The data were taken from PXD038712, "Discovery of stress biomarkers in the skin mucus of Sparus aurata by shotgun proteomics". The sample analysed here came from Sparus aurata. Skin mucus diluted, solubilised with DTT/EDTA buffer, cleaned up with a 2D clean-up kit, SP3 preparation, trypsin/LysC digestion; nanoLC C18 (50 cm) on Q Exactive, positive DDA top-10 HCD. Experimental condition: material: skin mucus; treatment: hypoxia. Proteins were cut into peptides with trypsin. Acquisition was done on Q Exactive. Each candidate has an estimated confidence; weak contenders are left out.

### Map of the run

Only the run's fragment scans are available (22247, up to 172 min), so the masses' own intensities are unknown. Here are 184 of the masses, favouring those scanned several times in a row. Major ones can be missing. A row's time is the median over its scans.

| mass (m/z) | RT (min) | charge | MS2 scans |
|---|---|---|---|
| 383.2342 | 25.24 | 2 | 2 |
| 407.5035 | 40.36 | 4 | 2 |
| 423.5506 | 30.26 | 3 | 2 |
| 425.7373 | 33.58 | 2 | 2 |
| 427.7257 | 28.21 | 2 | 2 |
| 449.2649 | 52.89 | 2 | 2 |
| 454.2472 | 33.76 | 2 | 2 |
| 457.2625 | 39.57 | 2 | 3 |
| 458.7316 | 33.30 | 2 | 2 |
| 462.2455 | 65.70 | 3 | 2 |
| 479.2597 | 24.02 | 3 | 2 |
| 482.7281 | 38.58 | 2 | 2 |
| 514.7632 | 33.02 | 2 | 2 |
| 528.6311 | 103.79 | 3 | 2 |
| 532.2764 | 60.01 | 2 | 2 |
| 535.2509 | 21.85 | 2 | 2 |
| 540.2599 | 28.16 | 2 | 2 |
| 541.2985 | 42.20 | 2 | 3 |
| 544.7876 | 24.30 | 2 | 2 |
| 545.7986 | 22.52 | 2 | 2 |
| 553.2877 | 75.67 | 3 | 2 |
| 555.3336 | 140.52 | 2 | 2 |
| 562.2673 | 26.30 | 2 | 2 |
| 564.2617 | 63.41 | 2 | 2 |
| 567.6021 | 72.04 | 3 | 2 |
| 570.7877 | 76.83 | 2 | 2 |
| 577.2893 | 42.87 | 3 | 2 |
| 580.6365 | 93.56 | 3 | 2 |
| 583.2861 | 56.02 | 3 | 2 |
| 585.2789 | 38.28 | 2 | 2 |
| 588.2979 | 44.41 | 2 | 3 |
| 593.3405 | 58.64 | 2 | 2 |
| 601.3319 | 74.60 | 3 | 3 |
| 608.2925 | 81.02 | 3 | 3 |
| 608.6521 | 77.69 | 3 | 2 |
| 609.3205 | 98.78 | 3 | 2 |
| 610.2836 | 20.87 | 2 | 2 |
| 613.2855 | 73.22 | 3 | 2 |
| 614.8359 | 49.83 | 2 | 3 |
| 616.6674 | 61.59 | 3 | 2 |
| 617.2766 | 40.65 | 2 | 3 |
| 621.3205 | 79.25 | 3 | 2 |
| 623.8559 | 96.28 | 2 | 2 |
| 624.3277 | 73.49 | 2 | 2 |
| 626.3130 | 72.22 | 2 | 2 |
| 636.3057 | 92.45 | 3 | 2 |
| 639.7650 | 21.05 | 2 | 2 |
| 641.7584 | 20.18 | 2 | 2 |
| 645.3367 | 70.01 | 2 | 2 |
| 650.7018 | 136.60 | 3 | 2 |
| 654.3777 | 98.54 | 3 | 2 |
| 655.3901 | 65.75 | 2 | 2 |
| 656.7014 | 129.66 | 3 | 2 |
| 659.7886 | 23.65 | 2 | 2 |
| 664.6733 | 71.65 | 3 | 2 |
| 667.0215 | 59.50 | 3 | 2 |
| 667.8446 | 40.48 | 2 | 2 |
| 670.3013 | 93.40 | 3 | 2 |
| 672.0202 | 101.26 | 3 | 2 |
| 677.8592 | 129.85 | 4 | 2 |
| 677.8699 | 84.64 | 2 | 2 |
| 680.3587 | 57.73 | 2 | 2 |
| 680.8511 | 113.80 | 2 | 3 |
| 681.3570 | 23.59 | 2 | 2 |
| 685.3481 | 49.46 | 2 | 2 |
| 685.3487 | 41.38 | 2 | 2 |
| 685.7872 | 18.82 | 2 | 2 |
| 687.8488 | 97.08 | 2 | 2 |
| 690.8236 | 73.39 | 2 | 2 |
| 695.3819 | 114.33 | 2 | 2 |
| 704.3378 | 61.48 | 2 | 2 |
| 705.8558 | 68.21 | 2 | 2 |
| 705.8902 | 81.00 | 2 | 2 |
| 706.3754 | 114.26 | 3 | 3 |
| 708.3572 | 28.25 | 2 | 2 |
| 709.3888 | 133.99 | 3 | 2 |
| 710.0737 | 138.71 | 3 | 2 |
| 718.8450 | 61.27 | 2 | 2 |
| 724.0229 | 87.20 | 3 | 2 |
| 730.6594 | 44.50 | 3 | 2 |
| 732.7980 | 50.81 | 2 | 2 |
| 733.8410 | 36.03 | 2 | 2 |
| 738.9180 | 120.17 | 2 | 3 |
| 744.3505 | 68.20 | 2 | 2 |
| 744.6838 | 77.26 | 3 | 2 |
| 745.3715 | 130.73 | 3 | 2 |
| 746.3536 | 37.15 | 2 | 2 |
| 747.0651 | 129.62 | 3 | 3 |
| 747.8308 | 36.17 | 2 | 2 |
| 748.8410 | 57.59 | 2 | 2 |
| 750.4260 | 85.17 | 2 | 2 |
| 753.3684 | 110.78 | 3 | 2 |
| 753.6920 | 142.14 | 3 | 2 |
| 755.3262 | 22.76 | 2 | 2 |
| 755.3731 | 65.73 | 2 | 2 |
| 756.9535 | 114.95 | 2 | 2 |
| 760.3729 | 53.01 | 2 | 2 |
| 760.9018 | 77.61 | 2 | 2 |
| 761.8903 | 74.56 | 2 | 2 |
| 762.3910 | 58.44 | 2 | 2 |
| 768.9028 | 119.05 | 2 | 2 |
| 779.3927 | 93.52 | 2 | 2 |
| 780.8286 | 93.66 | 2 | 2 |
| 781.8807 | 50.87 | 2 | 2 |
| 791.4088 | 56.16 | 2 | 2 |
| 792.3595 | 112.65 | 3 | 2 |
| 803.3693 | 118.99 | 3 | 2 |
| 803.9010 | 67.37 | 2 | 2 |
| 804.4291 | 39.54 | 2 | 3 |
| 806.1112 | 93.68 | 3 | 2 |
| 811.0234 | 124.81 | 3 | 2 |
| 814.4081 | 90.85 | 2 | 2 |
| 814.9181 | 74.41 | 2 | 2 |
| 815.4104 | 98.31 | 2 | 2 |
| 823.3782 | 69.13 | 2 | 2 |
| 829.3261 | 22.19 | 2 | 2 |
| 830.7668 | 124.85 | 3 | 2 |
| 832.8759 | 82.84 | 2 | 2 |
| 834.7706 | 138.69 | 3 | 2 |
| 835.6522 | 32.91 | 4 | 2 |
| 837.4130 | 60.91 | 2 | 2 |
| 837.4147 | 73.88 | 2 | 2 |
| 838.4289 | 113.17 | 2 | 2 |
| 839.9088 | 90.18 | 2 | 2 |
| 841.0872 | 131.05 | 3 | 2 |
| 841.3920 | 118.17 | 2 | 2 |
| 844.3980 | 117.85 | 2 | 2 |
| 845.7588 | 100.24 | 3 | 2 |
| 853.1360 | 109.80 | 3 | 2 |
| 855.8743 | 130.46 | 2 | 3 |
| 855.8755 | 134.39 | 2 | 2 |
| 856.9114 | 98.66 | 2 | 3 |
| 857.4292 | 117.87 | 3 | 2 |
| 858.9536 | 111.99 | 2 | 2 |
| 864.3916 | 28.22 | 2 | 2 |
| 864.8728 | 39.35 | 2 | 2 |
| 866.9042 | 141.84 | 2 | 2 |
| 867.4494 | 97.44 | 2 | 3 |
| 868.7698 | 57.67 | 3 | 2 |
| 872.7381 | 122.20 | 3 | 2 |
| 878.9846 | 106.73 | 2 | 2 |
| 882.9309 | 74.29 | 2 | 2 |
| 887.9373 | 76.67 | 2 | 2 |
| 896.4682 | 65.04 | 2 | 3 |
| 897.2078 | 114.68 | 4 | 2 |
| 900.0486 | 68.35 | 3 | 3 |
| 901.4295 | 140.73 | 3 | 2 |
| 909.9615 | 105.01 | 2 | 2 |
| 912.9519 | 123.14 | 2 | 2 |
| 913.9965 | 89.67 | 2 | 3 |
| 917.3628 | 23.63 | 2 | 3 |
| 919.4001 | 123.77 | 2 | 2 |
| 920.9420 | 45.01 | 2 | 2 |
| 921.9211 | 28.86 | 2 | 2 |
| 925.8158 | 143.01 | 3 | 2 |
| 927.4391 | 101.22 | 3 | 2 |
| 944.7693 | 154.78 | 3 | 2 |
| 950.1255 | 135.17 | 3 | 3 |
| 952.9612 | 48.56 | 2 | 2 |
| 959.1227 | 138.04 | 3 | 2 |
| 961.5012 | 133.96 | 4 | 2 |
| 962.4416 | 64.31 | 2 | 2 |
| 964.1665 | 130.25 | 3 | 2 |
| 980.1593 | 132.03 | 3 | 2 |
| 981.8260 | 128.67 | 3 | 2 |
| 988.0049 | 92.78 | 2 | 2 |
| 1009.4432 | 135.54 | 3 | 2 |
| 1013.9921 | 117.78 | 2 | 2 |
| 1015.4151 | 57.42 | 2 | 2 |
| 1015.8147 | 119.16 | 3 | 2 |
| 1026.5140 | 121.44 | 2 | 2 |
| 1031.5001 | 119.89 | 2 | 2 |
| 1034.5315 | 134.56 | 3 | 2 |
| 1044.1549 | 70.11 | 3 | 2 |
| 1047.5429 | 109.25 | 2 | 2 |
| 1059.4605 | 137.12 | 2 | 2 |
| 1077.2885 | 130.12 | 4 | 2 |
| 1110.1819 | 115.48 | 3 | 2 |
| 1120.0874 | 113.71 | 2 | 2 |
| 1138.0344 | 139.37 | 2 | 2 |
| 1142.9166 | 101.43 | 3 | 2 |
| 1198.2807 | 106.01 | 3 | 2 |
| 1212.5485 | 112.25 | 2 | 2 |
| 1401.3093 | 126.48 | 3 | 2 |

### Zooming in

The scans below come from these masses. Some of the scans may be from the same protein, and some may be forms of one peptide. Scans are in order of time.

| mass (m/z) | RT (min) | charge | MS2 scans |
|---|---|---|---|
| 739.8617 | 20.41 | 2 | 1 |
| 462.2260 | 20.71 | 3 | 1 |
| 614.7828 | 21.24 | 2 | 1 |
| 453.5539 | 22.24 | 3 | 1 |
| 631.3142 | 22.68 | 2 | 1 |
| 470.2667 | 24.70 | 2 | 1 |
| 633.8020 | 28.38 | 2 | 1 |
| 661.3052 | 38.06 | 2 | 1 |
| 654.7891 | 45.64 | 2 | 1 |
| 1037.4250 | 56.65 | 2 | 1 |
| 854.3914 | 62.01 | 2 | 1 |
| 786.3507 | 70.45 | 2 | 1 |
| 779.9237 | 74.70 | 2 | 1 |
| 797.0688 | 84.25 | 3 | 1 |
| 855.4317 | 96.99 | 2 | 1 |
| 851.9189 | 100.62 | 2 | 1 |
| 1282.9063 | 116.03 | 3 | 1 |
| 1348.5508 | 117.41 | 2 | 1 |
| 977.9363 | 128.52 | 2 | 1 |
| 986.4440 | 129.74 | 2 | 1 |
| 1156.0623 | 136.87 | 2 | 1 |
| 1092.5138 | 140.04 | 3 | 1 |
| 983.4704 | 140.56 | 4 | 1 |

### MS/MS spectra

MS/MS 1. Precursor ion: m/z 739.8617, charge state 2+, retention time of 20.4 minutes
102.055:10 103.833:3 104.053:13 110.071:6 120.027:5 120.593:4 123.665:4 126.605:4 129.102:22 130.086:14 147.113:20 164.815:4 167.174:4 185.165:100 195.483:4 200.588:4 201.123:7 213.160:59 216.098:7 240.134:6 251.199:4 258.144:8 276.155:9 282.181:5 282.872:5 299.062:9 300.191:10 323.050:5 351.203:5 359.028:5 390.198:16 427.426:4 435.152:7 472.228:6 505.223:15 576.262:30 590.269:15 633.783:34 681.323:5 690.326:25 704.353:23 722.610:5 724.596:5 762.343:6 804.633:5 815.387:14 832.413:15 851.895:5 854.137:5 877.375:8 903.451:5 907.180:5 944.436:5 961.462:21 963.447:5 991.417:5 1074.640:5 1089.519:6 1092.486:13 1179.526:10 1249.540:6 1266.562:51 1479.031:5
Hits:
#1 VLSSMEQKADNEK, 99%
Source protein: 14-3-3 domain-containing protein (ywhaz, A0A671TNW1)
Interpreted peaks:
102.055 10 immonium E
103.833 3 unassigned
104.053 13 immonium M
110.071 6 unassigned
120.027 5 unassigned
120.593 4 unassigned
123.665 4 unassigned
126.605 4 unassigned
129.102 22 y1-H2O
130.086 14 y1-NH3
147.113 20 y1
164.815 4 unassigned
167.174 4 unassigned
185.165 100 a2
195.483 4 unassigned
200.588 4 unassigned
201.123 7 LS internal
213.160 59 b2
216.098 7 unassigned
240.134 6 unassigned
251.199 4 unassigned
258.144 8 y2-H2O
276.155 9 y2
282.181 5 b3-H2O
282.872 5 unassigned
299.062 9 unassigned
300.191 10 b3
323.050 5 unassigned
351.203 5 unassigned
359.028 5 unassigned
390.198 16 y3
427.426 4 unassigned
435.152 7 SSME internal
472.228 6 y8-H2O²⁺
505.223 15 y4
576.262 30 y5
590.269 15 y10²⁺
633.783 34 y11²⁺
681.323 5 y12-H2O²⁺
690.326 25 y12²⁺
704.353 23 y6
722.610 5 unassigned
724.596 5 unassigned
762.343 6 unassigned
804.633 5 unassigned
815.387 14 y7-NH3
832.413 15 y7
851.895 5 unassigned
854.137 5 unassigned
877.375 8 unassigned
903.451 5 b8
907.180 5 unassigned
944.436 5 y8-NH3
961.462 21 y8
963.447 5 unassigned
991.417 5 unassigned
1074.640 5 unassigned
1089.519 6 b10
1092.486 13 y9
1179.526 10 y10
1249.540 6 y11-NH3
1266.562 51 y11
1479.031 5 unassigned

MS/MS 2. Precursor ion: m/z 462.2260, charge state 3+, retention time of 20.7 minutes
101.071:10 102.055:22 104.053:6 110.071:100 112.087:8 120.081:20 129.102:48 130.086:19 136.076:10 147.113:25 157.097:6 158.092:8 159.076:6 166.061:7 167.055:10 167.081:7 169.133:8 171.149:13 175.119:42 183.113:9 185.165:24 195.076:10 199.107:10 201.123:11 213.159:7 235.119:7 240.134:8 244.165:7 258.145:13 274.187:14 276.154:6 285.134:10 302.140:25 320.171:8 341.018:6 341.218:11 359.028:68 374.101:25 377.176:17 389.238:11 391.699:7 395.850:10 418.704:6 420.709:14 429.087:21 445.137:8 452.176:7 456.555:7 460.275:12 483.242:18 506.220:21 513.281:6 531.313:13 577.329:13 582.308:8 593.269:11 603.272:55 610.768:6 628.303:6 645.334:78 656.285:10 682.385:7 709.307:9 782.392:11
Hits:
#1 RYPIDHPESDR, 99%
Source protein: Grass carp reovirus (GCRV)-induced gene 2i (A0A671XFE0)
Interpreted peaks:
101.071 10 unassigned
102.055 22 immonium E
104.053 6 unassigned
110.071 100 immonium H
112.087 8 immonium R-NH3
120.081 20 unassigned
129.102 48 unassigned
130.086 19 unassigned
136.076 10 immonium Y
147.113 25 unassigned
157.097 6 unassigned
158.092 8 y1-NH3
159.076 6 unassigned
166.061 7 unassigned
167.055 10 unassigned
167.081 7 unassigned
169.133 8 unassigned
171.149 13 unassigned
175.119 42 y1
183.113 9 unassigned
185.165 24 unassigned
195.076 10 unassigned
199.107 10 unassigned
201.123 11 unassigned
213.159 7 unassigned
235.119 7 unassigned
240.134 8 unassigned
244.165 7 unassigned
258.145 13 unassigned
274.187 14 unassigned
276.154 6 unassigned
285.134 10 unassigned
302.140 25 y5²⁺
320.171 8 b2
341.018 6 unassigned
341.218 11 unassigned
359.028 68 unassigned
374.101 25 unassigned
377.176 17 y3
389.238 11 unassigned
391.699 7 b6²⁺
395.850 10 unassigned
418.704 6 unassigned
420.709 14 unassigned
429.087 21 unassigned
445.137 8 unassigned
452.176 7 unassigned
456.555 7 unassigned
460.275 12 unassigned
483.242 18 unassigned
506.220 21 y4
513.281 6 b4-NH3
531.313 13 unassigned
577.329 13 unassigned
582.308 8 unassigned
593.269 11 unassigned
603.272 55 y5
610.768 6 unassigned
628.303 6 b5-NH3
645.334 78 b5
656.285 10 unassigned
682.385 7 unassigned
709.307 9 unassigned
782.392 11 b6

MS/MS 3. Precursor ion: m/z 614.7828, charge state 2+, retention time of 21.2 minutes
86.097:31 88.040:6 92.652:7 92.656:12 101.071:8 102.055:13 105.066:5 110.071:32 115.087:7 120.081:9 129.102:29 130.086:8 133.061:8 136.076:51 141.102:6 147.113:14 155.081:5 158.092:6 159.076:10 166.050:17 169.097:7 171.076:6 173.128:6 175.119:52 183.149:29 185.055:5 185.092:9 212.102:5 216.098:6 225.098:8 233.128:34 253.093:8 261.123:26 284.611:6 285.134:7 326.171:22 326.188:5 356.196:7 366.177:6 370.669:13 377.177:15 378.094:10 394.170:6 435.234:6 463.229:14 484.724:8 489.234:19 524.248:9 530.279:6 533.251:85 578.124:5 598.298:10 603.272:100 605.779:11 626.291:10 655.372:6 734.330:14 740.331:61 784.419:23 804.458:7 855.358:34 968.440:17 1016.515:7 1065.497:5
Compared with scan 2, the neutral mass is about 156.11 Da lighter. The peaks in common include that scan's y1, y3 and y5. Shifted by that mass: that scan's b5 to 489.234 (b4 here), b6 to 626.291 (b5 here).
Hits:
#1 YPIDHPESDR, 99%
Source protein: Grass carp reovirus (GCRV)-induced gene 2i (A0A671XFE0)
Interpreted peaks:
86.097 31 immonium L/I
88.040 6 immonium D
92.652 7 unassigned
92.656 12 unassigned
101.071 8 unassigned
102.055 13 immonium E
105.066 5 unassigned
110.071 32 immonium H
115.087 7 unassigned
120.081 9 unassigned
129.102 29 unassigned
130.086 8 unassigned
133.061 8 unassigned
136.076 51 immonium Y
141.102 6 unassigned
147.113 14 unassigned
155.081 5 unassigned
158.092 6 y1-NH3
159.076 10 unassigned
166.050 17 unassigned
169.097 7 unassigned
171.076 6 unassigned
173.128 6 unassigned
175.119 52 y1
183.149 29 unassigned
185.055 5 unassigned
185.092 9 unassigned
212.102 5 unassigned
216.098 6 unassigned
225.098 8 DH-CO internal
233.128 34 a2
253.093 8 DH internal
261.123 26 b2
284.611 6 unassigned
285.134 7 unassigned
326.171 22 PID internal
326.188 5 unassigned
356.196 7 b3-H2O
366.177 6 IDH internal
370.669 13 y6²⁺
377.177 15 y3
378.094 10 unassigned
394.170 6 unassigned
435.234 6 unassigned
463.229 14 PIDH internal
484.724 8 y8²⁺
489.234 19 b4
524.248 9 y9-H2O²⁺
530.279 6 unassigned
533.251 85 y9²⁺
578.124 5 unassigned
598.298 10 a5
603.272 100 y5
605.779 11 parent-H2O²⁺
626.291 10 b5
655.372 6 unassigned
734.330 14 unassigned
740.331 61 y6
784.419 23 unassigned
804.458 7 unassigned
855.358 34 y7
968.440 17 y8
1016.515 7 unassigned
1065.497 5 y9

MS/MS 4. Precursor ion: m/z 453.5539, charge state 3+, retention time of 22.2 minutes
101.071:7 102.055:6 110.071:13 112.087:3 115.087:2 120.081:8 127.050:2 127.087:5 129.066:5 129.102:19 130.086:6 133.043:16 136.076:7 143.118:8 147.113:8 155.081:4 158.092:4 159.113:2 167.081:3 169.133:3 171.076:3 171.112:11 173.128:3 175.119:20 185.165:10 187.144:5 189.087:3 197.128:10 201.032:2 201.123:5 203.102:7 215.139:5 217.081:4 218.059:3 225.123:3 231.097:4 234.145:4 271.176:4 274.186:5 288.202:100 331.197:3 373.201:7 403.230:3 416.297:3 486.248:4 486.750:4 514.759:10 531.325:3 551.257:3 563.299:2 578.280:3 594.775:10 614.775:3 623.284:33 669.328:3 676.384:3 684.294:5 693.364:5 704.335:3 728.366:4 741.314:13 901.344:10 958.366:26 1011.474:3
Hits:
#1 LGC(cam)GPEGERDIR, 99%
Source protein: Protein kinase C (PRKCA, A0A671UE76)
Interpreted peaks:
101.071 7 unassigned
102.055 6 immonium E
110.071 13 unassigned
112.087 3 immonium R-NH3
115.087 2 unassigned
120.081 8 unassigned
127.050 2 unassigned
127.087 5 GP-CO internal
129.066 5 unassigned
129.102 19 unassigned
130.086 6 unassigned
133.043 16 immonium C(cam)
136.076 7 unassigned
143.118 8 a2
147.113 8 unassigned
155.081 4 GP internal
158.092 4 y1-NH3
159.113 2 unassigned
167.081 3 unassigned
169.133 3 unassigned
171.076 3 unassigned
171.112 11 b2
173.128 3 unassigned
175.119 20 y1
185.165 10 unassigned
187.144 5 unassigned
189.087 3 unassigned
197.128 10 unassigned
201.032 2 unassigned
201.123 5 unassigned
203.102 7 unassigned
215.139 5 unassigned
217.081 4 unassigned
218.059 3 GC(cam) internal
225.123 3 unassigned
231.097 4 unassigned
234.145 4 unassigned
271.176 4 y2-NH3
274.186 5 unassigned
288.202 100 y2
331.197 3 unassigned
373.201 7 y6²⁺
403.230 3 y3
416.297 3 unassigned
486.248 4 y8²⁺
486.750 4 y8²⁺ M+1
514.759 10 y9²⁺
531.325 3 unassigned
551.257 3 unassigned
563.299 2 unassigned
578.280 3 unassigned
594.775 10 y10²⁺
614.775 3 y11-NH3²⁺
623.284 33 y11²⁺
669.328 3 unassigned
676.384 3 unassigned
684.294 5 PEGERD internal
693.364 5 unassigned
704.335 3 unassigned
728.366 4 y6-NH3
741.314 13 unassigned
901.344 10 unassigned
958.366 26 unassigned
1011.474 3 unassigned

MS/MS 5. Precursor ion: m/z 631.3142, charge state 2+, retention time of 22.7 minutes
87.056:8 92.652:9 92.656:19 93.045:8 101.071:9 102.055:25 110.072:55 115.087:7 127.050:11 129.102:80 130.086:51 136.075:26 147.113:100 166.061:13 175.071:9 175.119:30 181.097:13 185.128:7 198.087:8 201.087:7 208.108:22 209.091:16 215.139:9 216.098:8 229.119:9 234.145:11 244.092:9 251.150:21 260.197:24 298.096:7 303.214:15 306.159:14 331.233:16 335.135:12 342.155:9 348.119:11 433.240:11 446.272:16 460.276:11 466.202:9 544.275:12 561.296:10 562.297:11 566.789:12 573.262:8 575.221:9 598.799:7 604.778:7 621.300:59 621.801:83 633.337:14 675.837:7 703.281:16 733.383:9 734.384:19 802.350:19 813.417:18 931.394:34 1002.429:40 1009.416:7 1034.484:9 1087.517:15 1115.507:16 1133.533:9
Hits:
#1 ERC(cam)EGAVEALK, 99%
Source protein: Vigilin (HDLBP, A0A671VJ82)
Interpreted peaks:
87.056 8 unassigned
92.652 9 unassigned
92.656 19 unassigned
93.045 8 unassigned
101.071 9 unassigned
102.055 25 a1
110.072 55 unassigned
115.087 7 unassigned
127.050 11 unassigned
129.102 80 y1-H2O
130.086 51 y1-NH3
136.075 26 unassigned
147.113 100 y1
166.061 13 unassigned
175.071 9 unassigned
175.119 30 unassigned
181.097 13 unassigned
185.128 7 unassigned
198.087 8 unassigned
201.087 7 unassigned
208.108 22 unassigned
209.091 16 unassigned
215.139 9 unassigned
216.098 8 unassigned
229.119 9 unassigned
234.145 11 unassigned
244.092 9 unassigned
251.150 21 unassigned
260.197 24 y2
298.096 7 unassigned
303.214 15 unassigned
306.159 14 unassigned
331.233 16 y3
335.135 12 unassigned
342.155 9 unassigned
348.119 11 unassigned
433.240 11 unassigned
446.272 16 unassigned
460.276 11 y4
466.202 9 b8²⁺
544.275 12 unassigned
561.296 10 unassigned
562.297 11 unassigned
566.789 12 y10²⁺
573.262 8 unassigned
575.221 9 b4
598.799 7 unassigned
604.778 7 unassigned
621.300 59 unassigned
621.801 83 unassigned
633.337 14 unassigned
675.837 7 unassigned
703.281 16 b6
733.383 9 unassigned
734.384 19 unassigned
802.350 19 b7
813.417 18 unassigned
931.394 34 b8
1002.429 40 b9
1009.416 7 unassigned
1034.484 9 unassigned
1087.517 15 a10
1115.507 16 b10
1133.533 9 unassigned

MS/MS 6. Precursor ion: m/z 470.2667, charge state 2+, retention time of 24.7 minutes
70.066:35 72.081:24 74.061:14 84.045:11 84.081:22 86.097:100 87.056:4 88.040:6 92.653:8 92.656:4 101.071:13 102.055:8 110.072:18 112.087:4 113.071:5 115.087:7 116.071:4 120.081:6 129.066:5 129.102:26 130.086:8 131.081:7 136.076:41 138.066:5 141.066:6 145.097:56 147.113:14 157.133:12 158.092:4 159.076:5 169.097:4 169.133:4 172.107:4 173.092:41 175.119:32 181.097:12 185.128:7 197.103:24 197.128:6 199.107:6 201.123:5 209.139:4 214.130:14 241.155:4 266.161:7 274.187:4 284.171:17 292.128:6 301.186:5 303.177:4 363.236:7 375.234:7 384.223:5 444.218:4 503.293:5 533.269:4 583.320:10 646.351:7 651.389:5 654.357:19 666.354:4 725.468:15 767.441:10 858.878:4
Hits:
#1 TALADAIHK, 99%
Source protein: Epithelial cell adhesion molecule (EPCAM, A0A671V6T6)
Interpreted peaks:
70.066 35 unassigned
72.081 24 unassigned
74.061 14 a1
84.045 11 unassigned
84.081 22 immonium K-NH3
86.097 100 immonium L/I
87.056 4 unassigned
88.040 6 immonium D
92.653 8 unassigned
92.656 4 unassigned
101.071 13 unassigned
102.055 8 unassigned
110.072 18 immonium H
112.087 4 unassigned
113.071 5 unassigned
115.087 7 unassigned
116.071 4 unassigned
120.081 6 unassigned
129.066 5 unassigned
129.102 26 y1-H2O
130.086 8 y1-NH3
131.081 7 unassigned
136.076 41 unassigned
138.066 5 unassigned
141.066 6 unassigned
145.097 56 a2
147.113 14 y1
157.133 12 unassigned
158.092 4 unassigned
159.076 5 unassigned
169.097 4 unassigned
169.133 4 unassigned
172.107 4 unassigned
173.092 41 b2
175.119 32 unassigned
181.097 12 unassigned
185.128 7 unassigned
197.103 24 unassigned
197.128 6 unassigned
199.107 6 unassigned
201.123 5 unassigned
209.139 4 unassigned
214.130 14 unassigned
241.155 4 unassigned
266.161 7 y2-H2O
274.187 4 unassigned
284.171 17 y2
292.128 6 unassigned
301.186 5 unassigned
303.177 4 unassigned
363.236 7 unassigned
375.234 7 unassigned
384.223 5 y7²⁺
444.218 4 unassigned
503.293 5 unassigned
533.269 4 unassigned
583.320 10 y5
646.351 7 unassigned
651.389 5 unassigned
654.357 19 y6
666.354 4 unassigned
725.468 15 unassigned
767.441 10 y7
858.878 4 unassigned

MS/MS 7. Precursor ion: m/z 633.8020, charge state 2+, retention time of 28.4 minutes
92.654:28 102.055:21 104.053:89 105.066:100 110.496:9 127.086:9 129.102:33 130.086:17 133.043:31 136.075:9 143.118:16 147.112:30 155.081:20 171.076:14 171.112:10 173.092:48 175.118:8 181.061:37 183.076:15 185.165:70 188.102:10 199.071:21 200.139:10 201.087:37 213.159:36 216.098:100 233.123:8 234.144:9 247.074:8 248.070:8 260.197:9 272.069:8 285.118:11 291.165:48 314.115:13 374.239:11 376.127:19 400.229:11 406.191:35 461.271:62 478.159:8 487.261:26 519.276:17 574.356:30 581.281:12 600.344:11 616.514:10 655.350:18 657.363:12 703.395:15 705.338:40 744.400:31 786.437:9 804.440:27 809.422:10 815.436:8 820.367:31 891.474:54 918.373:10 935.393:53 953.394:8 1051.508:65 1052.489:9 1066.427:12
Hits:
#1 SQC(cam)STEISNLK, 99%
Source protein: Desmoplakin b (LOC115591463, A0A671W820)
Interpreted peaks:
92.654 28 unassigned
102.055 21 immonium E
104.053 89 unassigned
105.066 100 unassigned
110.496 9 unassigned
127.086 9 unassigned
129.102 33 y1-H2O
130.086 17 y1-NH3
133.043 31 immonium C(cam)
136.075 9 unassigned
143.118 16 unassigned
147.112 30 y1
155.081 20 unassigned
171.076 14 unassigned
171.112 10 unassigned
173.092 48 unassigned
175.118 8 unassigned
181.061 37 unassigned
183.076 15 unassigned
185.165 70 unassigned
188.102 10 a2
199.071 21 b2-NH3
200.139 10 unassigned
201.087 37 unassigned
213.159 36 unassigned
216.098 100 b2
233.123 8 unassigned
234.144 9 unassigned
247.074 8 unassigned
248.070 8 unassigned
260.197 9 y2
272.069 8 unassigned
285.118 11 unassigned
291.165 48 unassigned
314.115 13 unassigned
374.239 11 y3
376.127 19 b3
400.229 11 unassigned
406.191 35 unassigned
461.271 62 y4
478.159 8 C(cam)STE internal
487.261 26 unassigned
519.276 17 unassigned
574.356 30 y5
581.281 12 y10-H2O²⁺
600.344 11 unassigned
616.514 10 unassigned
655.350 18 unassigned
657.363 12 unassigned
703.395 15 y6
705.338 40 unassigned
744.400 31 unassigned
786.437 9 y7-H2O
804.440 27 y7
809.422 10 unassigned
815.436 8 unassigned
820.367 31 unassigned
891.474 54 y8
918.373 10 unassigned
935.393 53 unassigned
953.394 8 unassigned
1051.508 65 y9
1052.489 9 unassigned
1066.427 12 unassigned

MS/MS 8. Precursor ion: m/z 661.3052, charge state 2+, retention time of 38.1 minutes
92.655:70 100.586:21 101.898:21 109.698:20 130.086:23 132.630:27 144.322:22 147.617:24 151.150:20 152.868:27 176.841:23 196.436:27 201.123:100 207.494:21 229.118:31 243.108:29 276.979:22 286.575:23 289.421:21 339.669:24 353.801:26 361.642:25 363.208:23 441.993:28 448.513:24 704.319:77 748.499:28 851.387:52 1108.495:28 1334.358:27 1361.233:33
Hits:
#1 DINQFGEGDQAK, 90%
Source protein: Vigilin (HDLBP, A0A671VJ82)
Interpreted peaks:
92.655 70 unassigned
100.586 21 unassigned
101.898 21 unassigned
109.698 20 unassigned
130.086 23 y1-NH3
132.630 27 unassigned
144.322 22 unassigned
147.617 24 unassigned
151.150 20 unassigned
152.868 27 unassigned
176.841 23 unassigned
196.436 27 unassigned
201.123 100 a2
207.494 21 unassigned
229.118 31 b2
243.108 29 unassigned
276.979 22 unassigned
286.575 23 unassigned
289.421 21 unassigned
339.669 24 unassigned
353.801 26 unassigned
361.642 25 unassigned
363.208 23 unassigned
441.993 28 unassigned
448.513 24 unassigned
704.319 77 y7
748.499 28 unassigned
851.387 52 y8
1108.495 28 unassigned
1334.358 27 unassigned
1361.233 33 unassigned

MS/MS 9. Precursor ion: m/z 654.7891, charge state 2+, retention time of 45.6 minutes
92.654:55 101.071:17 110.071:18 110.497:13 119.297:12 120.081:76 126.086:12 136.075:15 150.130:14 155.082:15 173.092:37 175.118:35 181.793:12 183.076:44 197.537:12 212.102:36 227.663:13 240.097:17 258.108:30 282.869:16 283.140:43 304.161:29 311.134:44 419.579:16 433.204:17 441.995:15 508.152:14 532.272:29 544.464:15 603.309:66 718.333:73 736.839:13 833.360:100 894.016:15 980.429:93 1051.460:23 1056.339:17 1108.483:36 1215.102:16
Hits:
#1 EAGAFDDAVEER, 99%
Source protein: RB binding protein 7, chromatin remodeling factor (RBBP7, A0A671U9S8)
Interpreted peaks:
92.654 55 unassigned
101.071 17 unassigned
110.071 18 unassigned
110.497 13 unassigned
119.297 12 unassigned
120.081 76 immonium F
126.086 12 unassigned
136.075 15 unassigned
150.130 14 unassigned
155.082 15 unassigned
173.092 37 a2
175.118 35 y1
181.793 12 unassigned
183.076 44 b2-H2O
197.537 12 unassigned
212.102 36 unassigned
227.663 13 unassigned
240.097 17 b3-H2O
258.108 30 b3
282.869 16 unassigned
283.140 43 unassigned
304.161 29 y2
311.134 44 b4-H2O
419.579 16 unassigned
433.204 17 y3
441.995 15 unassigned
508.152 14 unassigned
532.272 29 y4
544.464 15 unassigned
603.309 66 y5
718.333 73 y6
736.839 13 unassigned
833.360 100 y7
894.016 15 unassigned
980.429 93 y8
1051.460 23 y9
1056.339 17 unassigned
1108.483 36 y10
1215.102 16 unassigned

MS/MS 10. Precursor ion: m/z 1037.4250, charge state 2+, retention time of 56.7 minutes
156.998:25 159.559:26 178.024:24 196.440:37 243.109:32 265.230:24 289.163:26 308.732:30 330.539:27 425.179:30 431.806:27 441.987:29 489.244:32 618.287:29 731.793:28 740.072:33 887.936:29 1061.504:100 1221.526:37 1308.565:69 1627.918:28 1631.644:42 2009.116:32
Hits:
#1 EAGGQC(cam)YSC(cam)PAFQEAENR, 90%
Source protein: Uncharacterized LOC115588455 (LOC115588455, A0A671TVD5)
Interpreted peaks:
156.998 25 unassigned
159.559 26 unassigned
178.024 24 unassigned
196.440 37 unassigned
243.109 32 GGQ internal
265.230 24 unassigned
289.163 26 y2
308.732 30 unassigned
330.539 27 unassigned
425.179 30 b5-H2O
431.806 27 unassigned
441.987 29 unassigned
489.244 32 y4
618.287 29 y5
731.793 28 unassigned
740.072 33 unassigned
887.936 29 unassigned
1061.504 100 y9
1221.526 37 y10
1308.565 69 y11
1627.918 28 unassigned
1631.644 42 unassigned
2009.116 32 unassigned

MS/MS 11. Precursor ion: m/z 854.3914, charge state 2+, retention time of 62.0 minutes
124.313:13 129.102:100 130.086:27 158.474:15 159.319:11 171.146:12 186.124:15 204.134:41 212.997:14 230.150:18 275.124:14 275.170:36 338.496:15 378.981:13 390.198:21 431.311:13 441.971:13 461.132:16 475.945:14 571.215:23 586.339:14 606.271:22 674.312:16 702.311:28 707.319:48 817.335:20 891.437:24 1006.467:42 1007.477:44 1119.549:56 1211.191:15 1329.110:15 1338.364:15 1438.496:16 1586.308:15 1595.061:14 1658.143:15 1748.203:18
Hits:
#1 C(pyrocam)SETKLDAITTDDAGK, 70%
#2 none of these, 30%
Source protein: Hemopexin (hpxb, A0A671UBA2), if the peptide is right
Interpreted peaks:
124.313 13 unassigned
129.102 100 y1-H2O
130.086 27 y1-NH3
158.474 15 unassigned
159.319 11 unassigned
171.146 12 unassigned
186.124 15 y2-H2O
204.134 41 y2
212.997 14 unassigned
230.150 18 TK internal
275.124 14 unassigned
275.170 36 y3
338.496 15 unassigned
378.981 13 unassigned
390.198 21 y4
431.311 13 unassigned
441.971 13 unassigned
461.132 16 b4
475.945 14 unassigned
571.215 23 b5-H2O
586.339 14 unassigned
606.271 22 y6
674.312 16 a6
702.311 28 b6
707.319 48 y7
817.335 20 b7
891.437 24 y9
1006.467 42 y10
1007.477 44 y10 M+1
1119.549 56 y11
1211.191 15 unassigned
1329.110 15 unassigned
1338.364 15 unassigned
1438.496 16 unassigned
1586.308 15 unassigned
1595.061 14 unassigned
1658.143 15 unassigned
1748.203 18 unassigned

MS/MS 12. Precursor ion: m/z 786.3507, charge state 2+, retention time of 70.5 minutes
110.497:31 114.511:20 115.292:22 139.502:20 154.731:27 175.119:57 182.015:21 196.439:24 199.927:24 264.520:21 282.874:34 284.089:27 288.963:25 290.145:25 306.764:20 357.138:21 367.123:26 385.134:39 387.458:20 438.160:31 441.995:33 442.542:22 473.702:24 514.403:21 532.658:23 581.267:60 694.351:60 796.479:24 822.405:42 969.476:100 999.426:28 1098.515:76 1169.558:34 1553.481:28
Hits:
#1 EGDTAEFQLQYDR, 99%
Source protein: Desmoplakin b (LOC115591463, A0A671W820)
Interpreted peaks:
110.497 31 unassigned
114.511 20 unassigned
115.292 22 unassigned
139.502 20 unassigned
154.731 27 unassigned
175.119 57 y1
182.015 21 unassigned
196.439 24 unassigned
199.927 24 unassigned
264.520 21 unassigned
282.874 34 unassigned
284.089 27 b3-H2O
288.963 25 unassigned
290.145 25 y2
306.764 20 unassigned
357.138 21 unassigned
367.123 26 unassigned
385.134 39 b4-H2O
387.458 20 unassigned
438.160 31 unassigned
441.995 33 unassigned
442.542 22 unassigned
473.702 24 unassigned
514.403 21 unassigned
532.658 23 unassigned
581.267 60 y4
694.351 60 y5
796.479 24 unassigned
822.405 42 y6
969.476 100 y7
999.426 28 unassigned
1098.515 76 y8
1169.558 34 y9
1553.481 28 unassigned

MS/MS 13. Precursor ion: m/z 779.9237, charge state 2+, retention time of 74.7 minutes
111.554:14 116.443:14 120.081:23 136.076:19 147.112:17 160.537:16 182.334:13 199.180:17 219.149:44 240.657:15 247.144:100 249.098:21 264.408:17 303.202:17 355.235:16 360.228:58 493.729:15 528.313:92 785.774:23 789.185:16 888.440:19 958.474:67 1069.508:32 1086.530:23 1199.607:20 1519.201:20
Hits:
#1 VFLIQAC(cam)QAPQGVK, 99%
Source protein: Caspase-8-like (LOC115573378, A0A671WWF6)
Interpreted peaks:
111.554 14 unassigned
116.443 14 unassigned
120.081 23 immonium F
136.076 19 unassigned
147.112 17 y1
160.537 16 unassigned
182.334 13 unassigned
199.180 17 unassigned
219.149 44 a2
240.657 15 unassigned
247.144 100 b2
249.098 21 unassigned
264.408 17 unassigned
303.202 17 y3
355.235 16 LIQ internal
360.228 58 b3
493.729 15 unassigned
528.313 92 y5
785.774 23 unassigned
789.185 16 unassigned
888.440 19 unassigned
958.474 67 y9
1069.508 32 y10-NH3
1086.530 23 y10
1199.607 20 y11
1519.201 20 unassigned

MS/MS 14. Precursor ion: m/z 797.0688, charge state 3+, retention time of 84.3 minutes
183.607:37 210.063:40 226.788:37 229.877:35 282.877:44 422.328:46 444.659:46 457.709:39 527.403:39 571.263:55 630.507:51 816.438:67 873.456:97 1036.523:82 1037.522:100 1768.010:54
Hits:
#1 VPMKPSIEDQDIYGPNTVMVR, 60%
#2 none of these, 40%
Source protein: Tight junction protein 2a (zona occludens 2) (TJP2, A0A671XIC6), if the peptide is right
Interpreted peaks:
183.607 37 unassigned
210.063 40 unassigned
226.788 37 unassigned
229.877 35 unassigned
282.877 44 unassigned
422.328 46 unassigned
444.659 46 unassigned
457.709 39 unassigned
527.403 39 unassigned
571.263 55 unassigned
630.507 51 unassigned
816.438 67 y7
873.456 97 y8
1036.523 82 y9
1037.522 100 y9 M+1
1768.010 54 unassigned

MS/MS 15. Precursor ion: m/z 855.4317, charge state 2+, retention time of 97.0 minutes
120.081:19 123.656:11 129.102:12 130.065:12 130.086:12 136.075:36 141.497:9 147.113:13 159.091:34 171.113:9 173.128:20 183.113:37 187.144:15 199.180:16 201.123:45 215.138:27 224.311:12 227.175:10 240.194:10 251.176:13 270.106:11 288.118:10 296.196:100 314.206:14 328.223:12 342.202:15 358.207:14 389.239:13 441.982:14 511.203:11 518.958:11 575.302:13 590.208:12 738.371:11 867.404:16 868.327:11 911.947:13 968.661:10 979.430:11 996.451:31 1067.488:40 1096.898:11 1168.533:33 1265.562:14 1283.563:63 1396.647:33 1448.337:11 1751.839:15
Hits:
#1 VTLLDTAEYEGEIEK, 99%
Source protein: Erythrocyte membrane protein band 4.1 like 1 (EPB41L1, A0A671Z3M3)
Interpreted peaks:
120.081 19 unassigned
123.656 11 unassigned
129.102 12 y1-H2O
130.065 12 unassigned
130.086 12 y1-NH3
136.075 36 immonium Y
141.497 9 unassigned
147.113 13 y1
159.091 34 unassigned
171.113 9 unassigned
173.128 20 a2
183.113 37 b2-H2O
187.144 15 TL-CO internal
199.180 16 LL-CO internal
201.123 45 b2
215.138 27 TL internal
224.311 12 unassigned
227.175 10 LL internal
240.194 10 unassigned
251.176 13 unassigned
270.106 11 DTA-H2O internal
288.118 10 DTA internal
296.196 100 b3-H2O
314.206 14 b3
328.223 12 TLL internal
342.202 15 LLD internal
358.207 14 unassigned
389.239 13 y3
441.982 14 unassigned
511.203 11 unassigned
518.958 11 unassigned
575.302 13 y5
590.208 12 unassigned
738.371 11 unassigned
867.404 16 y7
868.327 11 unassigned
911.947 13 unassigned
968.661 10 unassigned
979.430 11 y8-NH3
996.451 31 y8
1067.488 40 y9
1096.898 11 unassigned
1168.533 33 y10
1265.562 14 y11-H2O
1283.563 63 y11
1396.647 33 y12
1448.337 11 unassigned
1751.839 15 unassigned

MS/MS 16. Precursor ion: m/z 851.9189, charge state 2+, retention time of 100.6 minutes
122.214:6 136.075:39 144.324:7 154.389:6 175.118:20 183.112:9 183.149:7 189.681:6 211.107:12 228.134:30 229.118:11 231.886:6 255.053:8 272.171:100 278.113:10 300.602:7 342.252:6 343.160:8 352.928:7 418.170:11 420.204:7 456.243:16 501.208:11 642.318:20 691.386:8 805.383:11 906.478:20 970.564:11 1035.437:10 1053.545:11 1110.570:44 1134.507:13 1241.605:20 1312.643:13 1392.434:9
Hits:
#1 INLDLVDDYPASDPR, 99%
Source protein: Nuclear pore complex protein Nup133 (NUP133, A0A671TRN4)
Interpreted peaks:
122.214 6 unassigned
136.075 39 immonium Y
144.324 7 unassigned
154.389 6 unassigned
175.118 20 y1
183.112 9 unassigned
183.149 7 unassigned
189.681 6 unassigned
211.107 12 b2-NH3
228.134 30 b2
229.118 11 LD internal
231.886 6 unassigned
255.053 8 unassigned
272.171 100 y2
278.113 10 unassigned
300.602 7 unassigned
342.252 6 unassigned
343.160 8 NLD internal
352.928 7 unassigned
418.170 11 unassigned
420.204 7 unassigned
456.243 16 b4
501.208 11 unassigned
642.318 20 y6
691.386 8 unassigned
805.383 11 y7
906.478 20 unassigned
970.564 11 unassigned
1035.437 10 y9
1053.545 11 unassigned
1110.570 44 unassigned
1134.507 13 y10
1241.605 20 unassigned
1312.643 13 unassigned
1392.434 9 unassigned

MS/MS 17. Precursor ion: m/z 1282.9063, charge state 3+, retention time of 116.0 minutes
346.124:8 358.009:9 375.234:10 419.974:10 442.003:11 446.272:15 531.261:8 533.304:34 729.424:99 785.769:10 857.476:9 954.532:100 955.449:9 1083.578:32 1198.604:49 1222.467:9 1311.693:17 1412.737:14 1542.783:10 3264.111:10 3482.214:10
Hits:
#1 LTSDYEDTADEGGTYTDNELDETLDEPQPVSAISR, 90%
Source protein: Tight junction protein 2a (zona occludens 2) (TJP2, A0A671XIC6)
Interpreted peaks:
346.124 8 EDT internal
358.009 9 unassigned
375.234 10 y3
419.974 10 unassigned
442.003 11 unassigned
446.272 15 y4
531.261 8 unassigned
533.304 34 y5
729.424 99 y7
785.769 10 unassigned
857.476 9 y8
954.532 100 y9
955.449 9 unassigned
1083.578 32 y10
1198.604 49 y11
1222.467 9 b11-H2O
1311.693 17 y12
1412.737 14 y13
1542.783 10 unassigned
3264.111 10 unassigned
3482.214 10 unassigned

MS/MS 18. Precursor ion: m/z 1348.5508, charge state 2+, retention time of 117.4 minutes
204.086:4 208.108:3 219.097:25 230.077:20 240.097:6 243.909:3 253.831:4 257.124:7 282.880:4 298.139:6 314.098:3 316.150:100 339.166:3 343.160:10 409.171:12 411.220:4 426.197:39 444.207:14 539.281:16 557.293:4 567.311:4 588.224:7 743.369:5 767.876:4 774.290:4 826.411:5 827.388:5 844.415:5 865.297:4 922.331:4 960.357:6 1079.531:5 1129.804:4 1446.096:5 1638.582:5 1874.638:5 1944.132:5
Hits:
#1 DNLTLWTSDSC(cam)QADGEDSEQQPAE, 90%
Source protein: 14-3-3 domain-containing protein (ywhaz, A0A671TNW1)
Interpreted peaks:
204.086 4 unassigned
208.108 3 unassigned
219.097 25 y2
230.077 20 b2
240.097 6 unassigned
243.909 3 unassigned
253.831 4 unassigned
257.124 7 QQ internal
282.880 4 unassigned
298.139 6 y3-H2O
314.098 3 unassigned
316.150 100 y3
339.166 3 unassigned
343.160 10 b3
409.171 12 unassigned
411.220 4 unassigned
426.197 39 b4-H2O
444.207 14 b4
539.281 16 b5-H2O
557.293 4 b5
567.311 4 unassigned
588.224 7 unassigned
743.369 5 b6
767.876 4 unassigned
774.290 4 unassigned
826.411 5 b7-H2O
827.388 5 b7-NH3
844.415 5 b7
865.297 4 unassigned
922.331 4 unassigned
960.357 6 unassigned
1079.531 5 unassigned
1129.804 4 unassigned
1446.096 5 unassigned
1638.582 5 unassigned
1874.638 5 unassigned
1944.132 5 unassigned

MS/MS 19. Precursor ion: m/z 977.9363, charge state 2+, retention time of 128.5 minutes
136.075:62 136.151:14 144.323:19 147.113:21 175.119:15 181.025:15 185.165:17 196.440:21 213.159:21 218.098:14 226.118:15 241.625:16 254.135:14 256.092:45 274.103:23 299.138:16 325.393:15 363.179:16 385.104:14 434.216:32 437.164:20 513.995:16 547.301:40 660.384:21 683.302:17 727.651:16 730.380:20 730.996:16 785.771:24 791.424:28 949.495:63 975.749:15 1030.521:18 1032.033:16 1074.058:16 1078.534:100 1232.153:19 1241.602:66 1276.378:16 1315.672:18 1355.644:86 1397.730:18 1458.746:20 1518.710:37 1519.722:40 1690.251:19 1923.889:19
Hits:
#1 GSEYYNYESAMILAMGR, 99%
Source protein: Hemopexin (hpxb, A0A671UBA2)
Interpreted peaks:
136.075 62 immonium Y
136.151 14 unassigned
144.323 19 unassigned
147.113 21 unassigned
175.119 15 y1
181.025 15 unassigned
185.165 17 unassigned
196.440 21 unassigned
213.159 21 unassigned
218.098 14 unassigned
226.118 15 unassigned
241.625 16 unassigned
254.135 14 unassigned
256.092 45 b3-H2O
274.103 23 b3
299.138 16 unassigned
325.393 15 unassigned
363.179 16 y3
385.104 14 unassigned
434.216 32 y4
437.164 20 b4
513.995 16 unassigned
547.301 40 y5
660.384 21 y6
683.302 17 unassigned
727.651 16 unassigned
730.380 20 unassigned
730.996 16 unassigned
785.771 24 unassigned
791.424 28 y7
949.495 63 y9
975.749 15 unassigned
1030.521 18 unassigned
1032.033 16 unassigned
1074.058 16 unassigned
1078.534 100 y10
1232.153 19 unassigned
1241.602 66 y11
1276.378 16 unassigned
1315.672 18 unassigned
1355.644 86 y12
1397.730 18 unassigned
1458.746 20 unassigned
1518.710 37 y13
1519.722 40 y13 M+1
1690.251 19 unassigned
1923.889 19 unassigned

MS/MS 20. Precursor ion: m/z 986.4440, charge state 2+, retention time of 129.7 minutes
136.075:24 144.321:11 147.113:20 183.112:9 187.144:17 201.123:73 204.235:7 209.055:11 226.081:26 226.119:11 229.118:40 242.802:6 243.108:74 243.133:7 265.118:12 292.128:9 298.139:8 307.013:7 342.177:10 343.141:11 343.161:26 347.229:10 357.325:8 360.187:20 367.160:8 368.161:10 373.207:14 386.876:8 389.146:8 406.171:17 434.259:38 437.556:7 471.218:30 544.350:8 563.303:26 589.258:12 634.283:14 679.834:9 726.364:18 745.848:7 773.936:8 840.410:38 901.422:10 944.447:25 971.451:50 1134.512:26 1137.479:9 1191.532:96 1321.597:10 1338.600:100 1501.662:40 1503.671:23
Hits:
#1 DLNQYFGYMNYESSIK, 99%
Source protein: Uncharacterized LOC115580777 (LOC115580779, A0A671W0E8)
Interpreted peaks:
136.075 24 immonium Y
144.321 11 unassigned
147.113 20 y1
183.112 9 unassigned
187.144 17 unassigned
201.123 73 a2
204.235 7 unassigned
209.055 11 unassigned
226.081 26 unassigned
226.119 11 unassigned
229.118 40 b2
242.802 6 unassigned
243.108 74 NQ internal
243.133 7 unassigned
265.118 12 unassigned
292.128 9 QY internal
298.139 8 unassigned
307.013 7 unassigned
342.177 10 unassigned
343.141 11 unassigned
343.161 26 b3
347.229 10 y3
357.325 8 unassigned
360.187 20 unassigned
367.160 8 unassigned
368.161 10 YFG internal
373.207 14 unassigned
386.876 8 unassigned
389.146 8 unassigned
406.171 17 NQY internal
434.259 38 y4
437.556 7 unassigned
471.218 30 b4
544.350 8 unassigned
563.303 26 y5
589.258 12 unassigned
634.283 14 b5
679.834 9 unassigned
726.364 18 y6
745.848 7 unassigned
773.936 8 unassigned
840.410 38 y7
901.422 10 unassigned
944.447 25 unassigned
971.451 50 y8
1134.512 26 y9
1137.479 9 unassigned
1191.532 96 y10
1321.597 10 unassigned
1338.600 100 y11
1501.662 40 y12
1503.671 23 unassigned

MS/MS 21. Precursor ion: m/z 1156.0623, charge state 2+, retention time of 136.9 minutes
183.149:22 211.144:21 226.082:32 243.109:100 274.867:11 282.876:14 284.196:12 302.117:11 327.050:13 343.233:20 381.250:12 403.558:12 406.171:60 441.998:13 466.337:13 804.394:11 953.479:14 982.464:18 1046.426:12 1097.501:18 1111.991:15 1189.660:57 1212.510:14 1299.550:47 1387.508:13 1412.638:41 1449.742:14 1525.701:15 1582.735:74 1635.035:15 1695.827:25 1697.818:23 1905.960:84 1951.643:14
Hits:
#1 NQYPILGLLSDDYQC(cam)TSPVK, 99%
Source protein: POF1B helix-loop-helix domain-containing protein (pof1b, A0A671VT07)
Interpreted peaks:
183.149 22 PI-CO internal
211.144 21 PI internal
226.082 32 b2-NH3
243.109 100 b2
274.867 11 unassigned
282.876 14 unassigned
284.196 12 ILG internal
302.117 11 unassigned
327.050 13 unassigned
343.233 20 y3
381.250 12 PILG internal
403.558 12 unassigned
406.171 60 b3
441.998 13 unassigned
466.337 13 unassigned
804.394 11 unassigned
953.479 14 y17²⁺
982.464 18 y8
1046.426 12 unassigned
1097.501 18 y9
1111.991 15 unassigned
1189.660 57 unassigned
1212.510 14 y10
1299.550 47 y11
1387.508 13 unassigned
1412.638 41 y12
1449.742 14 unassigned
1525.701 15 y13
1582.735 74 y14
1635.035 15 unassigned
1695.827 25 y15
1697.818 23 unassigned
1905.960 84 y17
1951.643 14 unassigned

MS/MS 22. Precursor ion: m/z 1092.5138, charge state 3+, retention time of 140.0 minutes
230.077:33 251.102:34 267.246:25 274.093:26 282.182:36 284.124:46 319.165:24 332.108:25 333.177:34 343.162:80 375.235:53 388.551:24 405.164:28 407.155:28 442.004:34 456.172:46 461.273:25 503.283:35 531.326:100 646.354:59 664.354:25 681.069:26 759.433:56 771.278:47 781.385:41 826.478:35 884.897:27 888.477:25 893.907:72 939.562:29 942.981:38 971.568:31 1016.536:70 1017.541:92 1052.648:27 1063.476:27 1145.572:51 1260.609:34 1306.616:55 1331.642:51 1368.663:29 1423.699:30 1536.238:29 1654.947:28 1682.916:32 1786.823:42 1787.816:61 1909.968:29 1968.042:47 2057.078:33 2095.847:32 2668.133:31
Hits:
#1 NDLVGAQTVTDDLFPADGDADEGAELDGVVTR, 90%
Source protein: Nuclear pore complex protein Nup133 (NUP133, A0A671TRN4)
Interpreted peaks:
230.077 33 b2
251.102 34 unassigned
267.246 25 unassigned
274.093 26 unassigned
282.182 36 unassigned
284.124 46 PAD internal
319.165 24 unassigned
332.108 25 TDD internal
333.177 34 unassigned
343.162 80 b3
375.235 53 y3
388.551 24 unassigned
405.164 28 unassigned
407.155 28 unassigned
442.004 34 unassigned
456.172 46 PADGD internal
461.273 25 unassigned
503.283 35 unassigned
531.326 100 y5
646.354 59 y6
664.354 25 unassigned
681.069 26 unassigned
759.433 56 y7
771.278 47 unassigned
781.385 41 b8-H2O
826.478 35 unassigned
884.897 27 y18-H2O²⁺
888.477 25 y8
893.907 72 y18²⁺
939.562 29 unassigned
942.981 38 unassigned
971.568 31 unassigned
1016.536 70 y10
1017.541 92 unassigned
1052.648 27 unassigned
1063.476 27 unassigned
1145.572 51 y11
1260.609 34 y12
1306.616 55 unassigned
1331.642 51 y13
1368.663 29 unassigned
1423.699 30 unassigned
1536.238 29 unassigned
1654.947 28 unassigned
1682.916 32 unassigned
1786.823 42 y18
1787.816 61 y18 M+1
1909.968 29 unassigned
1968.042 47 unassigned
2057.078 33 unassigned
2095.847 32 unassigned
2668.133 31 unassigned

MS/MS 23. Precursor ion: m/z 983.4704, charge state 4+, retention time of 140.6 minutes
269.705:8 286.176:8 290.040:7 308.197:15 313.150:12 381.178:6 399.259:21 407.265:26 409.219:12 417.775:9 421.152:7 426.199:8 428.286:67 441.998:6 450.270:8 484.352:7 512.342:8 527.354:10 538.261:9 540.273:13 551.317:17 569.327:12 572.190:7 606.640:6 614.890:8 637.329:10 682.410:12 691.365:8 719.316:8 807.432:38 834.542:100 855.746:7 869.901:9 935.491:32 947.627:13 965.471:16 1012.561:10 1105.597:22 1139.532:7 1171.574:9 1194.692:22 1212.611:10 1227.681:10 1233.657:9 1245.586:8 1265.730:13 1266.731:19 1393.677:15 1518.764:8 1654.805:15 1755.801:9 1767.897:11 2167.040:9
Hits:
#1 LPPDYQAAHHEFALNFNPTNPYC(cam)QGIQGIVEAYR, 90%
Source protein: Copine-3 (CPNE1, A0A671YG07)
Interpreted peaks:
269.705 8 unassigned
286.176 8 unassigned
290.040 7 unassigned
308.197 15 b3
313.150 12 NPT internal
381.178 6 unassigned
399.259 21 unassigned
407.265 26 unassigned
409.219 12 y3
417.775 9 unassigned
421.152 7 PYC(cam) internal
426.199 8 unassigned
428.286 67 unassigned
441.998 6 unassigned
450.270 8 unassigned
484.352 7 unassigned
512.342 8 unassigned
527.354 10 unassigned
538.261 9 y4
540.273 13 unassigned
551.317 17 unassigned
569.327 12 unassigned
572.190 7 unassigned
606.640 6 unassigned
614.890 8 unassigned
637.329 10 y5
682.410 12 unassigned
691.365 8 unassigned
719.316 8 PYC(cam)QGI internal
807.432 38 y7
834.542 100 unassigned
855.746 7 unassigned
869.901 9 unassigned
935.491 32 y8
947.627 13 unassigned
965.471 16 unassigned
1012.561 10 unassigned
1105.597 22 y10
1139.532 7 b20²⁺
1171.574 9 unassigned
1194.692 22 unassigned
1212.611 10 unassigned
1227.681 10 unassigned
1233.657 9 y11
1245.586 8 unassigned
1265.730 13 unassigned
1266.731 19 unassigned
1393.677 15 y12
1518.764 8 unassigned
1654.805 15 unassigned
1755.801 9 unassigned
1767.897 11 unassigned
2167.040 9 unassigned

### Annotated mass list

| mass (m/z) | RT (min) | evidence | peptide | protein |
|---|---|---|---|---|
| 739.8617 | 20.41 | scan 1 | VLSSMEQKADNEK | ywhaz |
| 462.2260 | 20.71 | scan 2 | RYPIDHPESDR | Grass carp reovirus (GCRV)-induced gene 2i (A0A671XFE0) |
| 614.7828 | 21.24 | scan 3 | YPIDHPESDR | Grass carp reovirus (GCRV)-induced gene 2i (A0A671XFE0) |
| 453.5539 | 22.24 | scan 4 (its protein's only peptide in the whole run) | LGC(cam)GPEGERDIR | PRKCA (rests on one peptide) |
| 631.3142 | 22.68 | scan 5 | ERC(cam)EGAVEALK | HDLBP |
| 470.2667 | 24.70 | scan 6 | TALADAIHK | EPCAM |
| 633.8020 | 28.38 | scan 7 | SQC(cam)STEISNLK | Desmoplakin b (A0A671W820) |
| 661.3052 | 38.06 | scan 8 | DINQFGEGDQAK | HDLBP |
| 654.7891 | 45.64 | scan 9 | EAGAFDDAVEER | RBBP7 |
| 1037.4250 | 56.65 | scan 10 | EAGGQC(cam)YSC(cam)PAFQEAENR | Uncharacterized LOC115588455 (A0A671TVD5) |
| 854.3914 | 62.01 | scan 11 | C(pyrocam)SETKLDAITTDDAGK (uncertain) | hpxb, if the peptide is right |
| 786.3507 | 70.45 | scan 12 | EGDTAEFQLQYDR | Desmoplakin b (A0A671W820) |
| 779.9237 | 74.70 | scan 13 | VFLIQAC(cam)QAPQGVK | Caspase-8-like (A0A671WWF6) |
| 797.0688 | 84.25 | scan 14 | VPMKPSIEDQDIYGPNTVMVR (uncertain) | TJP2, if the peptide is right |
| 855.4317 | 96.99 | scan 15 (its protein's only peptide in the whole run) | VTLLDTAEYEGEIEK | EPB41L1 (rests on one peptide) |
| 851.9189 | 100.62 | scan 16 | INLDLVDDYPASDPR | NUP133 |
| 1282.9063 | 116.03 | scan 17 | LTSDYEDTADEGGTYTDNELDETLDEPQPVSAISR | TJP2 |
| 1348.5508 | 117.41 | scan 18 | DNLTLWTSDSC(cam)QADGEDSEQQPAE | ywhaz |
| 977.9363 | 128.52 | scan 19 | GSEYYNYESAMILAMGR | hpxb |
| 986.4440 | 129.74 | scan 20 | DLNQYFGYMNYESSIK | Uncharacterized LOC115580777 (A0A671W0E8) |
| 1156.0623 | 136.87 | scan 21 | NQYPILGLLSDDYQC(cam)TSPVK | pof1b |
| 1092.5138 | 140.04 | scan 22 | NDLVGAQTVTDDLFPADGDADEGAELDGVVTR | NUP133 |
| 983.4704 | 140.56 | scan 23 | LPPDYQAAHHEFALNFNPTNPYC(cam)QGIQGIVEAYR | CPNE1 |

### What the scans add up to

- Scans 1 and 18: 2 peptides of 14-3-3 domain-containing protein (ywhaz, A0A671TNW1). These scans cover residues 63-75 and 224-247 of its 247 residues.
- Scans 2 and 3: 2 peptides of Grass carp reovirus (GCRV)-induced gene 2i (A0A671XFE0). These scans cover residues 189-199 of its 275 residues.
- Scans 5 and 8: 2 peptides of Vigilin (HDLBP, A0A671VJ82). These scans cover residues 95-106 and 961-971 of its 1274 residues.
- Scans 7 and 12: 2 peptides of Desmoplakin b (LOC115591463, A0A671W820). These scans cover residues 1039-1049 and 1071-1083 of its 2365 residues.
- Scans 16 and 22: 2 peptides of Nuclear pore complex protein Nup133 (NUP133, A0A671TRN4). These scans cover residues 510-556 of its 1138 residues.